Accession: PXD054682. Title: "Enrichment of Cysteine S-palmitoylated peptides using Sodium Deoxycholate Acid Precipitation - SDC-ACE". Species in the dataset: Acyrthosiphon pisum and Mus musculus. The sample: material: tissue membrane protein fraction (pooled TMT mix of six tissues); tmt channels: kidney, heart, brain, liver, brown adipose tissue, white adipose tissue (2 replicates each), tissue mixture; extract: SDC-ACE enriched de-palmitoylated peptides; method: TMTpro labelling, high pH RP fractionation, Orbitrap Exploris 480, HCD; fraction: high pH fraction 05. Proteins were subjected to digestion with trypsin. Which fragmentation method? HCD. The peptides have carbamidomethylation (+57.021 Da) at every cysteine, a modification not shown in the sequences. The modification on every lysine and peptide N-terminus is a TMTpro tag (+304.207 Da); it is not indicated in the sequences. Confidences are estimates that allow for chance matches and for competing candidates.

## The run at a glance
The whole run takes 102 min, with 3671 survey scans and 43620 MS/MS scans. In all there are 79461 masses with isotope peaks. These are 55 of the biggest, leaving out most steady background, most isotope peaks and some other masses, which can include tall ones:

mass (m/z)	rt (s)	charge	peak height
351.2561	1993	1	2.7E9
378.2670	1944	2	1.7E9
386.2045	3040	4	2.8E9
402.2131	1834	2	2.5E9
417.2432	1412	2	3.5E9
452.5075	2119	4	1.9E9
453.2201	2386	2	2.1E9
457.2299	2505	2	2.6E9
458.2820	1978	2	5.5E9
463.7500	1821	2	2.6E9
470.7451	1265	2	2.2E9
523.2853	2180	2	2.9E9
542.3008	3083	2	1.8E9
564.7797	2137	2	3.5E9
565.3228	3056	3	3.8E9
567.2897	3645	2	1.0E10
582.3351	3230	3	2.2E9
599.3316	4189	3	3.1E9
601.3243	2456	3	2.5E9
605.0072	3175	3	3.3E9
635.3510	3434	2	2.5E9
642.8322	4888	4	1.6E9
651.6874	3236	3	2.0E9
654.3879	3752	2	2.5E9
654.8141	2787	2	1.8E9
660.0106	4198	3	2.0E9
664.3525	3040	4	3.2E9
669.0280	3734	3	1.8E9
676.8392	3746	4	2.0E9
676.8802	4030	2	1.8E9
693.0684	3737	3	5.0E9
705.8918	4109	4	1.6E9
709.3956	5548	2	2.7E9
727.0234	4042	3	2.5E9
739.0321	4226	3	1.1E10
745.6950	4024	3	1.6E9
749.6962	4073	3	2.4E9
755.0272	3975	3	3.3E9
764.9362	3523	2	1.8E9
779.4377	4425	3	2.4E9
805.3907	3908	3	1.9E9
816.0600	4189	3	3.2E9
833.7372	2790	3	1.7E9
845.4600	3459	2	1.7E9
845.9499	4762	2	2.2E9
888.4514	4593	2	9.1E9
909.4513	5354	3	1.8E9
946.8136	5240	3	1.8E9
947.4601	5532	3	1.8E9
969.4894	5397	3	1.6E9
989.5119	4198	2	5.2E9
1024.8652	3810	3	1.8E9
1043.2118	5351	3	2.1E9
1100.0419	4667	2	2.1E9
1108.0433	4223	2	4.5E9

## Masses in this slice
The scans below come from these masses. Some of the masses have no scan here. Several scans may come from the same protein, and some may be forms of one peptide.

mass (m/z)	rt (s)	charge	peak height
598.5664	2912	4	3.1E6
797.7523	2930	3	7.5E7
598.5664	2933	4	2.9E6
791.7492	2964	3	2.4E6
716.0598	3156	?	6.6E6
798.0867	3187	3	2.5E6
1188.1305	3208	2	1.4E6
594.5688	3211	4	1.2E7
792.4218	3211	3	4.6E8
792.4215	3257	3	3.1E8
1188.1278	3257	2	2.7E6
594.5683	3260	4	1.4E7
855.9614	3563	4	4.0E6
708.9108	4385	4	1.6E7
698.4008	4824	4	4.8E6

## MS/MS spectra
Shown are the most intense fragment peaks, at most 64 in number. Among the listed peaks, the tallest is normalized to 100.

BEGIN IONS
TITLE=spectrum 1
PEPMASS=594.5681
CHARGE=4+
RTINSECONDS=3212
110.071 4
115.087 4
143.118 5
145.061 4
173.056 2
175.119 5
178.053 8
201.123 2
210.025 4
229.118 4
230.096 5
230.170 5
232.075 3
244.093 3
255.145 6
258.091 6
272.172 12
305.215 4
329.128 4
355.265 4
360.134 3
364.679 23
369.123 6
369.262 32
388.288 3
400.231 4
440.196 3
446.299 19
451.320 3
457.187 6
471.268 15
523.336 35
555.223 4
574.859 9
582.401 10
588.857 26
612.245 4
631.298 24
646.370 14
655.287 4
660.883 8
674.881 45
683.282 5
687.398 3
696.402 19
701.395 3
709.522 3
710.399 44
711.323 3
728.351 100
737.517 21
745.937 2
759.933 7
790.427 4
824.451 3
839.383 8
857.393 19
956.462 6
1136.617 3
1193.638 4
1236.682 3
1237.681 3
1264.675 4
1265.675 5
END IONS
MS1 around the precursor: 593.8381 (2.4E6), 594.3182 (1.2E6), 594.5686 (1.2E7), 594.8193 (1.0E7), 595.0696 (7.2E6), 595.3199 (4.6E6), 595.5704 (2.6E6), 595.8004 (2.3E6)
Interpretation: KPGPGMN(deam)GAVEPCAQPR
Certainty: 99%
From: Na(+)/H(+) exchange regulatory cofactor NHE-RF3 (Pdzk1, Q9JIL4)
Matched peaks:
internal-N(deam)G-CO	145.06
internal-N(deam)G	173.06
y1+	175.12
internal-VE-CO	201.12
internal-VE	229.12
internal-PC-CO	230.10
internal-CA	232.08
internal-N(deam)GA	244.09
y2-NH3+	255.15
internal-PC	258.09
y2+	272.17
cleaved tag	305.22
internal-PCA	329.13
internal-CAQ	360.13
y6++	364.68
b1++	369.26
y3+	400.23
internal-PGPGM	440.20
b3++	446.30
internal-PCAQ	457.19
y4+	471.27
b5++	523.34
internal-PGPGMN(deam)	555.22
b6++	588.86
y5+	631.30
b7++	646.37
b8++	674.88
b9-H2O++	701.40
a1+	709.52
b9++	710.40
y6-NH3+	711.32
y6+	728.35
b1+	737.52
b10++	759.93
b11++	824.45
y7-H2O+	839.38
y7+	857.39
y8+	956.46

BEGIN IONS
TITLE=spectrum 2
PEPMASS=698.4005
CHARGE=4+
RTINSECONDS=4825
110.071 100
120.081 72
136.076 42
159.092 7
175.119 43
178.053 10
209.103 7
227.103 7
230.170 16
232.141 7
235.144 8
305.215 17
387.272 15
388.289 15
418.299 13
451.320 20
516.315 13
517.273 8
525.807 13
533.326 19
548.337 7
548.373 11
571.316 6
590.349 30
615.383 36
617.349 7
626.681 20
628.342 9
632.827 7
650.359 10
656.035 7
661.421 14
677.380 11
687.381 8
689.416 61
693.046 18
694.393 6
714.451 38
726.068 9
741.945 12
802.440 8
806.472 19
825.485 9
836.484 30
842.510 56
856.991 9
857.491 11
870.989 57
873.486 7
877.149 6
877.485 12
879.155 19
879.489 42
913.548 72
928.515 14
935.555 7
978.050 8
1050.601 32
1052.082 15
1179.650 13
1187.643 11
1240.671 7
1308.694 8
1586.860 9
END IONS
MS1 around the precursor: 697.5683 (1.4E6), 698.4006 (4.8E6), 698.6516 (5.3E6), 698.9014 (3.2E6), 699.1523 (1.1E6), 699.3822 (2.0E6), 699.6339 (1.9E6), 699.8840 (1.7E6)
Interpretation: IN(deam)GVFVDKEEHAQVVELVR
Certainty: 99%
From: Na(+)/H(+) exchange regulatory cofactor NHE-RF3 (Pdzk1, Q9JIL4)
Matched peaks:
Imm-H	110.07
Imm-F	120.08
y1+	175.12
internal-HA	209.10
cleaved tag	305.22
y3+	387.27
b1+	418.30
y4+	516.32
y9++	525.81
b2+	533.33
internal-DK	548.34
b3+	590.35
y5+	615.38
b11+++	626.68
b12+++	650.36
a4+	661.42
internal-DKE	677.38
b4+	689.42
b13+++	693.05
y6+	714.45
b14+++	726.07
b8++	741.95
b9++	806.47
y7-NH3+	825.49
b5+	836.48
y7+	842.51
b10++	870.99
y8+	913.55
y13++	928.52
b6+	935.56
y14++	978.05
y9+	1050.60
y10+	1179.65
y11+	1308.69

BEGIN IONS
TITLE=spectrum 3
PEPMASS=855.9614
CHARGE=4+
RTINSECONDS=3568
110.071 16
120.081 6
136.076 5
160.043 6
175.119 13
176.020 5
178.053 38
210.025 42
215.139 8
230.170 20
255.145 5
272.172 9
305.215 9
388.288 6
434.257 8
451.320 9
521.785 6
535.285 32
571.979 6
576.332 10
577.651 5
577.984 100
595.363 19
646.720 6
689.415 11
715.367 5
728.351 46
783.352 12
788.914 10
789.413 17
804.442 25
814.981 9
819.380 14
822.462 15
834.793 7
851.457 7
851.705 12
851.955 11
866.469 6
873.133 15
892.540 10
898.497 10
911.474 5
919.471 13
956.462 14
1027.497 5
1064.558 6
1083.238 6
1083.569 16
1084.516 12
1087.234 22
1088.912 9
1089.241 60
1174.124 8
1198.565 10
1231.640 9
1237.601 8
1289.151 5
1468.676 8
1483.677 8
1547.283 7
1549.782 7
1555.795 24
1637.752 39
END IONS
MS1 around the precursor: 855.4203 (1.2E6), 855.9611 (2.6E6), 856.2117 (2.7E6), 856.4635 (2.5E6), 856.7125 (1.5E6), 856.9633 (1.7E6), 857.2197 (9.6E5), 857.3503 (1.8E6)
Relative to scan 1, the neutral mass is about 1045.57 Da heavier. The peaks in common include scan 1's y1+, y2+, y6+ and y8+.
Interpretation: EAALN(deam)DKKPGPGMNGAVEPCAQPR
Certainty: 99%
From: Na(+)/H(+) exchange regulatory cofactor NHE-RF3 (Pdzk1, Q9JIL4)
Matched peaks:
y1+	175.12
y2-NH3+	255.15
y2+	272.17
cleaved tag	305.22
b1+	434.26
b3+	576.33
b8+++	595.36
b10+++	646.72
b4+	689.42
y6+	728.35
b5+	804.44
y16++	819.38
b16+++	822.46
y18+++	834.79
precursor-H2O++++	851.46
precursor-NH3++++	851.71
precursor-NH3++++ isotope	851.96
y19+++	873.13
b8++	892.54
b18+++	898.50
y20+++	911.47
b6+	919.47
y8+	956.46
y9+	1027.50
y10+	1084.52
y11+	1198.57
y14+	1483.68
y16+	1637.75

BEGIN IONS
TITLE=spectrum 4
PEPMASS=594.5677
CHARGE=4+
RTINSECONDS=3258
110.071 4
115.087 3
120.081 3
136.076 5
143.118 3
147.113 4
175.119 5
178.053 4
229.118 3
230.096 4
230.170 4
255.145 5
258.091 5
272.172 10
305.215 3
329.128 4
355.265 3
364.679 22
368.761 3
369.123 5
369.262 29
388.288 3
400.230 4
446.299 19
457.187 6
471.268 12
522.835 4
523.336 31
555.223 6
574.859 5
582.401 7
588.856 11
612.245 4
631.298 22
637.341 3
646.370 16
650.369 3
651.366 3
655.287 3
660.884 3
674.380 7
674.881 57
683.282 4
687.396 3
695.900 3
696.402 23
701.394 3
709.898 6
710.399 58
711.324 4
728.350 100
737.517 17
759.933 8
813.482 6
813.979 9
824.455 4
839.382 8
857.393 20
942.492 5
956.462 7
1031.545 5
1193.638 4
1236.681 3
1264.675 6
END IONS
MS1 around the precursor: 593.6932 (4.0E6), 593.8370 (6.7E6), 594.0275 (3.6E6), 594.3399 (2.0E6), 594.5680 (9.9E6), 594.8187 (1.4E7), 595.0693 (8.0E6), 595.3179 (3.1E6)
The same precursor as scan 1. The peaks in common include that scan's y2+, y3+, y4+, y5+, y6+, y6++, y7+ and y8+.
Interpretation: KPGPGMN(deam)GAVEPCAQPR
Certainty: 99%
From: Na(+)/H(+) exchange regulatory cofactor NHE-RF3 (Pdzk1, Q9JIL4)
Matched peaks:
y1+	175.12
internal-VE	229.12
internal-PC-CO	230.10
y2-NH3+	255.15
internal-PC	258.09
y2+	272.17
cleaved tag	305.22
internal-PCA	329.13
y6++	364.68
b1++	369.26
y3+	400.23
b3++	446.30
internal-PCAQ	457.19
y4+	471.27
b5++	523.34
internal-PGPGMN(deam)	555.22
b6++	588.86
y5+	631.30
b7++	646.37
b8++	674.88
b9-H2O++	701.39
b9++	710.40
y6-NH3+	711.32
y6+	728.35
b1+	737.52
b10++	759.93
b11++	824.46
y7-H2O+	839.38
y7+	857.39
y8+	956.46

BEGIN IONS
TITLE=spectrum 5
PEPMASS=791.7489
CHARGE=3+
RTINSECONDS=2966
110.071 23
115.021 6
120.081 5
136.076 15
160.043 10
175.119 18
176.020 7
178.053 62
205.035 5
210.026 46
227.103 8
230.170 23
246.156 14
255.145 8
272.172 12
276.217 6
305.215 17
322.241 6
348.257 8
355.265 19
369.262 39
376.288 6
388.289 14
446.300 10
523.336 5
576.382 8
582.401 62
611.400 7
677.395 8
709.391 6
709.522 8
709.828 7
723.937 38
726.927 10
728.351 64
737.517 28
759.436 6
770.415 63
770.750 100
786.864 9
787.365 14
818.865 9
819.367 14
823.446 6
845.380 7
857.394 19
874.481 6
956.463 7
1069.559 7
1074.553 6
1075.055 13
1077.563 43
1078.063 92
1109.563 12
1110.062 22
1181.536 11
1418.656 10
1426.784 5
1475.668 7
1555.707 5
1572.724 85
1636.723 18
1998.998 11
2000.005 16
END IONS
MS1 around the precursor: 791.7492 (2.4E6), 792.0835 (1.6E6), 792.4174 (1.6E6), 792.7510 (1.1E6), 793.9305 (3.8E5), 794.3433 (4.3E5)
Against scan 4, the neutral mass is about 2.02 Da lighter. The peaks in common include that scan's b1++, b3++, b5++, y1+, y2+, y6+, y7+ and y8+. Moved by the same mass, divided by the ion's charge: scan 4's b9++ to 709.39, b11++ to 823.45.
Interpretation: KPGPGM(ox)N(-nh3)GAVEPCAQPR
Certainty: 70%
From: Na(+)/H(+) exchange regulatory cofactor NHE-RF3 (Pdzk1, Q9JIL4), if the peptide is right
Matched peaks:
y1+	175.12
y2-NH3+	255.15
y2+	272.17
cleaved tag	305.22
b1++	369.26
b3++	446.30
b5++	523.34
b9++	709.39
a1+	709.52
y6+	728.35
b1+	737.52
precursor-CH4SO+++	770.42
precursor-CH4SO+++ isotope	770.75
y16-CH4SO++	786.86
y16-CH4SO++ isotope	787.37
y16++	818.87
y16++ isotope	819.37
b11++	823.45
y7+	857.39
y8+	956.46
y11+	1181.54
y14-CH4SO+	1418.66
y15-CH4SO+	1475.67
y16-CH4SO+	1572.72
y16+	1636.72

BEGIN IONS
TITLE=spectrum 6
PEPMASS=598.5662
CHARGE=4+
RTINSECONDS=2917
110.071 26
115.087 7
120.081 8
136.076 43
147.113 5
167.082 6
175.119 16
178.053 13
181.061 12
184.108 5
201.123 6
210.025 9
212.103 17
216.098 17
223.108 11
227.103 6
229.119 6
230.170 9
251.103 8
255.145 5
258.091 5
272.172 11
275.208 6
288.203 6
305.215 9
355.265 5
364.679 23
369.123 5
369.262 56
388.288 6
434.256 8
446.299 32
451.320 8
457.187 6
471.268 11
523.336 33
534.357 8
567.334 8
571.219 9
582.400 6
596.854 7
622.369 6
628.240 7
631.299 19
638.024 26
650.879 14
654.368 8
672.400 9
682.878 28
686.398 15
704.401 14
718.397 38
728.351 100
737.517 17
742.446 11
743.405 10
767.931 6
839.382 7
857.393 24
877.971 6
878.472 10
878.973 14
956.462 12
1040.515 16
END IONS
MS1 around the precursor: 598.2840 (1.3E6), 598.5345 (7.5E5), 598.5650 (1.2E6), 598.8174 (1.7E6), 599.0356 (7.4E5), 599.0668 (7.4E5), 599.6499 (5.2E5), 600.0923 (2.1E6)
Relative to scan 1, this peptide measures about 15.99 Da heavier. The peaks in common include that scan's y1+, y2+, y4+, y5+, y6+, y6++, y7+ and y8+. Shifted by that mass, divided by the ion's charge: scan 1's b6++ to 596.85, b7++ to 654.37, b8++ to 682.88, b9++ to 718.40, b10++ to 767.93.
Interpretation: KPGPGM(ox)N(deam)GAVEPCAQPR
Certainty: 90%
Close rivals: KPGP(ox)GMN(deam)GAVEPCAQPR, 5%
From: Na(+)/H(+) exchange regulatory cofactor NHE-RF3 (Pdzk1, Q9JIL4)
Matched peaks under the best match:
y1+	175.12
internal-VE-CO	201.12
internal-GPG	212.10
internal-EP	227.10
internal-VE	229.12
y2-NH3+	255.15
internal-PC	258.09
y2+	272.17
cleaved tag	305.22
y6++	364.68
b1++	369.26
b3++	446.30
internal-PCAQ	457.19
y4+	471.27
b5++	523.34
internal-PGPGM(ox)N(deam)	571.22
b6++	596.85
y5+	631.30
b7++	654.37
b8++	682.88
b9++	718.40
y6+	728.35
b1+	737.52
b10++	767.93
y7-H2O+	839.38
y7+	857.39
y8+	956.46

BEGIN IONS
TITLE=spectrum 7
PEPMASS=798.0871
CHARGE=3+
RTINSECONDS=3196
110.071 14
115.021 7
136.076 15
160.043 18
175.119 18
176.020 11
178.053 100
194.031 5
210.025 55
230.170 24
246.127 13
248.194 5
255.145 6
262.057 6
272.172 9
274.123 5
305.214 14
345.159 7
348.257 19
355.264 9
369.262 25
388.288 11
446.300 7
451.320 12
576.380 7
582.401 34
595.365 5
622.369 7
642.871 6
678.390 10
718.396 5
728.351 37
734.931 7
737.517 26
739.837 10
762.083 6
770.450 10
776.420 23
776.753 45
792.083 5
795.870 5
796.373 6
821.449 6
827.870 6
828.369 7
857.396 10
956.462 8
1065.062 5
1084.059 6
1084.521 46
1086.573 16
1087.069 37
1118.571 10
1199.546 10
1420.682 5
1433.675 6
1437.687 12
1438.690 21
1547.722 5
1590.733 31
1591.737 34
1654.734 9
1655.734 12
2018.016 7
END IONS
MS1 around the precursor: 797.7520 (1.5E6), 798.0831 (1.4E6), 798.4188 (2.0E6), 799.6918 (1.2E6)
Interpretation: KPGPGM(ox)N(deam)GAVEPCAQPR via the M+1 peak
Certainty: 90%
From: Na(+)/H(+) exchange regulatory cofactor NHE-RF3 (Pdzk1, Q9JIL4)
Matched peaks:
y1+	175.12
y2-NH3+	255.15
y2+	272.17
cleaved tag	305.21
b1++	369.26
b3++	446.30
b9++	718.40
y6+	728.35
b1+	737.52
precursor-CH4SO+++	776.42
precursor-CH4SO+++ isotope	776.75
precursor-NH3+++	792.08
y16-CH4SO++	795.87
y16-CH4SO++ isotope	796.37
y16++	827.87
y16++ isotope	828.37
y7+	857.40
y8+	956.46
y10+	1084.52
y11+	1199.55
y16-CH4SO+	1590.73
y16-CH4SO+ isotope	1591.74
y16+	1654.73
y16+ isotope	1655.73

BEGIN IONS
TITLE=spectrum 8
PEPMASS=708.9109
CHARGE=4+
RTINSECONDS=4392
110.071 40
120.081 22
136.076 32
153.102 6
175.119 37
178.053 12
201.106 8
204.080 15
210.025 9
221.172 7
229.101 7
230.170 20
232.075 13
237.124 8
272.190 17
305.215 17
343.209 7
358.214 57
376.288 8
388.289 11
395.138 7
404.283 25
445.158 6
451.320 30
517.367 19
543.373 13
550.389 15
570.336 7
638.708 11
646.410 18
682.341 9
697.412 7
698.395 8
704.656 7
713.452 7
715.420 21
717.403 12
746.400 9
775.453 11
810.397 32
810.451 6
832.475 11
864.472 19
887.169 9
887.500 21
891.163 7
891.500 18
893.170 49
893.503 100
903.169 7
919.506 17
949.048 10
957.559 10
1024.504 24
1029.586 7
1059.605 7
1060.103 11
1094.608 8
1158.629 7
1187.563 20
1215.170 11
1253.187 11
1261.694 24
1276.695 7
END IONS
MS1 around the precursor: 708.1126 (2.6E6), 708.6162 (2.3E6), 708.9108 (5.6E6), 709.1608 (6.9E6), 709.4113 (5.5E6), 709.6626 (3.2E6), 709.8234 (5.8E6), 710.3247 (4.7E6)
Interpretation: VIEEGSPAEKAGLLDGDRVLR
Certainty: 90%
From: Na(+)/H(+) exchange regulatory cofactor NHE-RF3 (Pdzk1, Q9JIL4)
Matched peaks:
y1+	175.12
y4++	272.19
cleaved tag	305.22
y6++	358.21
a1+	376.29
b1+	404.28
b2+	517.37
y4+	543.37
y15+++	638.71
b3+	646.41
y6-H2O+	697.41
y6-NH3+	698.40
precursor-NH3++++	704.66
y6+	715.42
b4+	775.45
y20+++	810.45
b5+	832.48
b6+	919.51
y15-NH3++	949.05
y15++	957.56
y17++	1029.59
b15++	1059.61
b15++ isotope	1060.10
y19++	1158.63
y20++	1215.17

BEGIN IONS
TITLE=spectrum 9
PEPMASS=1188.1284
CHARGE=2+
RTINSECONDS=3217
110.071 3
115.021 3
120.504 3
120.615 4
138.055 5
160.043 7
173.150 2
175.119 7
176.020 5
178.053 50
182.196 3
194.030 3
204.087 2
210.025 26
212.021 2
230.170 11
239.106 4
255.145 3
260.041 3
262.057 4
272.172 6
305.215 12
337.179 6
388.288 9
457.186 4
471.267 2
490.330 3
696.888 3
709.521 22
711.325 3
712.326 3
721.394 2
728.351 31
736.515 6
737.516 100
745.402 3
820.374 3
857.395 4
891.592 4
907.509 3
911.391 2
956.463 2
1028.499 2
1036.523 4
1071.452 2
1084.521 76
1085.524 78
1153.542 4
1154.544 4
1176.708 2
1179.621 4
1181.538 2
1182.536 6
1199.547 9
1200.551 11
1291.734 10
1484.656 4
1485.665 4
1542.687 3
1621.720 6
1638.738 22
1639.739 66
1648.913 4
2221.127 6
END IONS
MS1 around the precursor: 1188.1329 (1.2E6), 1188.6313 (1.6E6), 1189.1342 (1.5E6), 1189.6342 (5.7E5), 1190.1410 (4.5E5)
Same neutral mass as scan 4, in a different charge state. Shared peaks include scan 4's b1+, y1+, y2+, y4+, y6+, y7+ and y8+.
Interpretation: KPGPGMN(deam)GAVEPCAQPR
Certainty: 99%
From: Na(+)/H(+) exchange regulatory cofactor NHE-RF3 (Pdzk1, Q9JIL4)
Matched peaks:
y1+	175.12
y2-NH3+	255.15
y2+	272.17
cleaved tag	305.22
internal-PCAQ	457.19
y4+	471.27
a1+	709.52
y6-NH3+	711.33
y6+	728.35
b1+	737.52
y7+	857.40
b3+	891.59
y8+	956.46
y10+	1084.52
y10+ isotope	1085.52
b6+	1176.71
precursor-NH3++	1179.62
y11-H2O+	1181.54
y11+	1199.55
y11+ isotope	1200.55
b7+	1291.73
y14+	1484.66
y14+ isotope	1485.67
y16-NH3+	1621.72
y16+	1638.74

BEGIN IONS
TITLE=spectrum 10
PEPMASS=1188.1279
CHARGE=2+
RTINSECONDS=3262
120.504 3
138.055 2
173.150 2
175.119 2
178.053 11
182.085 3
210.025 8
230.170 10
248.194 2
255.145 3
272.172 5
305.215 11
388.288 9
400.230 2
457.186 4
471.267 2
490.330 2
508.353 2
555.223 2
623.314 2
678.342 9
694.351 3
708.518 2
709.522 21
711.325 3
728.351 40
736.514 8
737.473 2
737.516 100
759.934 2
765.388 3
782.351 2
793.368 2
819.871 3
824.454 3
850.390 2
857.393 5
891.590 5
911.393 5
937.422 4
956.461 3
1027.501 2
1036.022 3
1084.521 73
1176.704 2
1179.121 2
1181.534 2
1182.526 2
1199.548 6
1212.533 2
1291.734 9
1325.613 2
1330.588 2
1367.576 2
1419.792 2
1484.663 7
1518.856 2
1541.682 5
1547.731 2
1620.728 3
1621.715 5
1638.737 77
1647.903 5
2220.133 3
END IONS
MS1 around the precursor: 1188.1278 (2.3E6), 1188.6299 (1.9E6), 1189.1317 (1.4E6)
The same neutral mass as scan 4, in a different charge state and at about the same time. The peaks in common include that scan's b11++, y1+, y2+, y3+, y4+, y6+, y7+ and y8+.
Interpretation: KPGPGMN(deam)GAVEPCAQPR
Certainty: 99%
From: Na(+)/H(+) exchange regulatory cofactor NHE-RF3 (Pdzk1, Q9JIL4)
Matched peaks:
y1+	175.12
y2-NH3+	255.15
y2+	272.17
cleaved tag	305.22
y3+	400.23
internal-PCAQ	457.19
y4+	471.27
internal-PGPGMN(deam)	555.22
a1+	709.52
y6-NH3+	711.33
y6+	728.35
b1+	737.52
b10++	759.93
y16++	819.87
b11++	824.45
y7+	857.39
b3+	891.59
y8+	956.46
y9+	1027.50
y10+	1084.52
b6+	1176.70
precursor-H2O++	1179.12
y11-H2O+	1181.53
y11-NH3+	1182.53
y11+	1199.55
b7+	1291.73
y12+	1330.59
b9+	1419.79
y14+	1484.66
b10+	1518.86
y15+	1541.68
y16-H2O+	1620.73
y16-NH3+	1621.72
y16+	1638.74
b11+	1647.90

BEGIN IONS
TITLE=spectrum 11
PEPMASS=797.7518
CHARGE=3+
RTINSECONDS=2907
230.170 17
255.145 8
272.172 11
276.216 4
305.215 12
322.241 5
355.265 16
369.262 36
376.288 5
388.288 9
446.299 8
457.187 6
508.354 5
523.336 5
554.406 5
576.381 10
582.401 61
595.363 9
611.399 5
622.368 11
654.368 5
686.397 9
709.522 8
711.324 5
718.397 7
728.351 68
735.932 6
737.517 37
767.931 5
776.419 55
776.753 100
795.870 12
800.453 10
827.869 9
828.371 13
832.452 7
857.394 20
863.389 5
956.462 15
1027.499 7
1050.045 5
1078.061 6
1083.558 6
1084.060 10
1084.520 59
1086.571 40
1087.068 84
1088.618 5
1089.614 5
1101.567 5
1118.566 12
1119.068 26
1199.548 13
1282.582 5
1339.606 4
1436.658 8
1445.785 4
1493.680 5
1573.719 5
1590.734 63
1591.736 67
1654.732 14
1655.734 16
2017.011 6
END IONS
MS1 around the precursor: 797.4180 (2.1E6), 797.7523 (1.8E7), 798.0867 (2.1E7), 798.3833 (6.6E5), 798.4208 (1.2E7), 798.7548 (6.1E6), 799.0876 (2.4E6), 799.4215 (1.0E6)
Same neutral mass as scan 6, at another charge and at about the same time. Shared peaks include scan 6's b5++, b7++, b9++, b10++, y2+, y6+, y7+ and y8+.
Interpretation: KPGPGM(ox)N(deam)GAVEPCAQPR
Certainty: 95%
Close rivals: KPGP(ox)GMN(deam)GAVEPCAQPR, 5%
From: Na(+)/H(+) exchange regulatory cofactor NHE-RF3 (Pdzk1, Q9JIL4)
Matched peaks under the best match:
y2-NH3+	255.15
y2+	272.17
cleaved tag	305.22
b1++	369.26
b3++	446.30
internal-PCAQ	457.19
b5++	523.34
b7++	654.37
a1+	709.52
y6-NH3+	711.32
b9++	718.40
y6+	728.35
b1+	737.52
b10++	767.93
precursor-CH4SO+++	776.42
precursor-CH4SO+++ isotope	776.75
y16-CH4SO++	795.87
y16++	827.87
y16++ isotope	828.37
b11++	832.45
y7+	857.39
y8+	956.46
y9+	1027.50
y10+	1084.52
y11+	1199.55
y12-CH4SO+	1282.58
y13-CH4SO+	1339.61
y14-CH4SO+	1436.66
y15-CH4SO+	1493.68
y16-CH4SO+	1590.73
y16-CH4SO+ isotope	1591.74
y16+	1654.73
y16+ isotope	1655.73

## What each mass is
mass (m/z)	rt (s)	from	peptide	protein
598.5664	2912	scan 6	KPGPGM(ox)N(deam)GAVEPCAQPR (site uncertain)	Pdzk1
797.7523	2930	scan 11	KPGPGM(ox)N(deam)GAVEPCAQPR (site uncertain)	Pdzk1
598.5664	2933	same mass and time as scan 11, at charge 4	KPGPGM(ox)N(deam)GAVEPCAQPR (site uncertain)	Pdzk1
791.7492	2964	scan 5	KPGPGM(ox)N(-nh3)GAVEPCAQPR (uncertain)	Pdzk1, if the peptide is right
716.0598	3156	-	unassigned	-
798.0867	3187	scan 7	KPGPGM(ox)N(deam)GAVEPCAQPR via the M+1 peak	Pdzk1
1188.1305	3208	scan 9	KPGPGMN(deam)GAVEPCAQPR	Pdzk1
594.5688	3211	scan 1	KPGPGMN(deam)GAVEPCAQPR	Pdzk1
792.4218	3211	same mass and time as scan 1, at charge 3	KPGPGMN(deam)GAVEPCAQPR	Pdzk1
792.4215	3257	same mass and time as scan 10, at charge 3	KPGPGMN(deam)GAVEPCAQPR	Pdzk1
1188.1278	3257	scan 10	KPGPGMN(deam)GAVEPCAQPR	Pdzk1
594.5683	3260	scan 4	KPGPGMN(deam)GAVEPCAQPR	Pdzk1
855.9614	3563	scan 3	EAALN(deam)DKKPGPGMNGAVEPCAQPR	Pdzk1
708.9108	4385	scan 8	VIEEGSPAEKAGLLDGDRVLR	Pdzk1
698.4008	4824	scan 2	IN(deam)GVFVDKEEHAQVVELVR	Pdzk1

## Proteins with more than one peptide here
- Scans 1, 2, 3, 4, 6, 7, 8, 9, 10 and 11: 4 peptides of Na(+)/H(+) exchange regulatory cofactor NHE-RF3 (Pdzk1, Q9JIL4). These scans cover residues 37-76 and 111-134 of its 519 residues. Scan 5 may belong here too.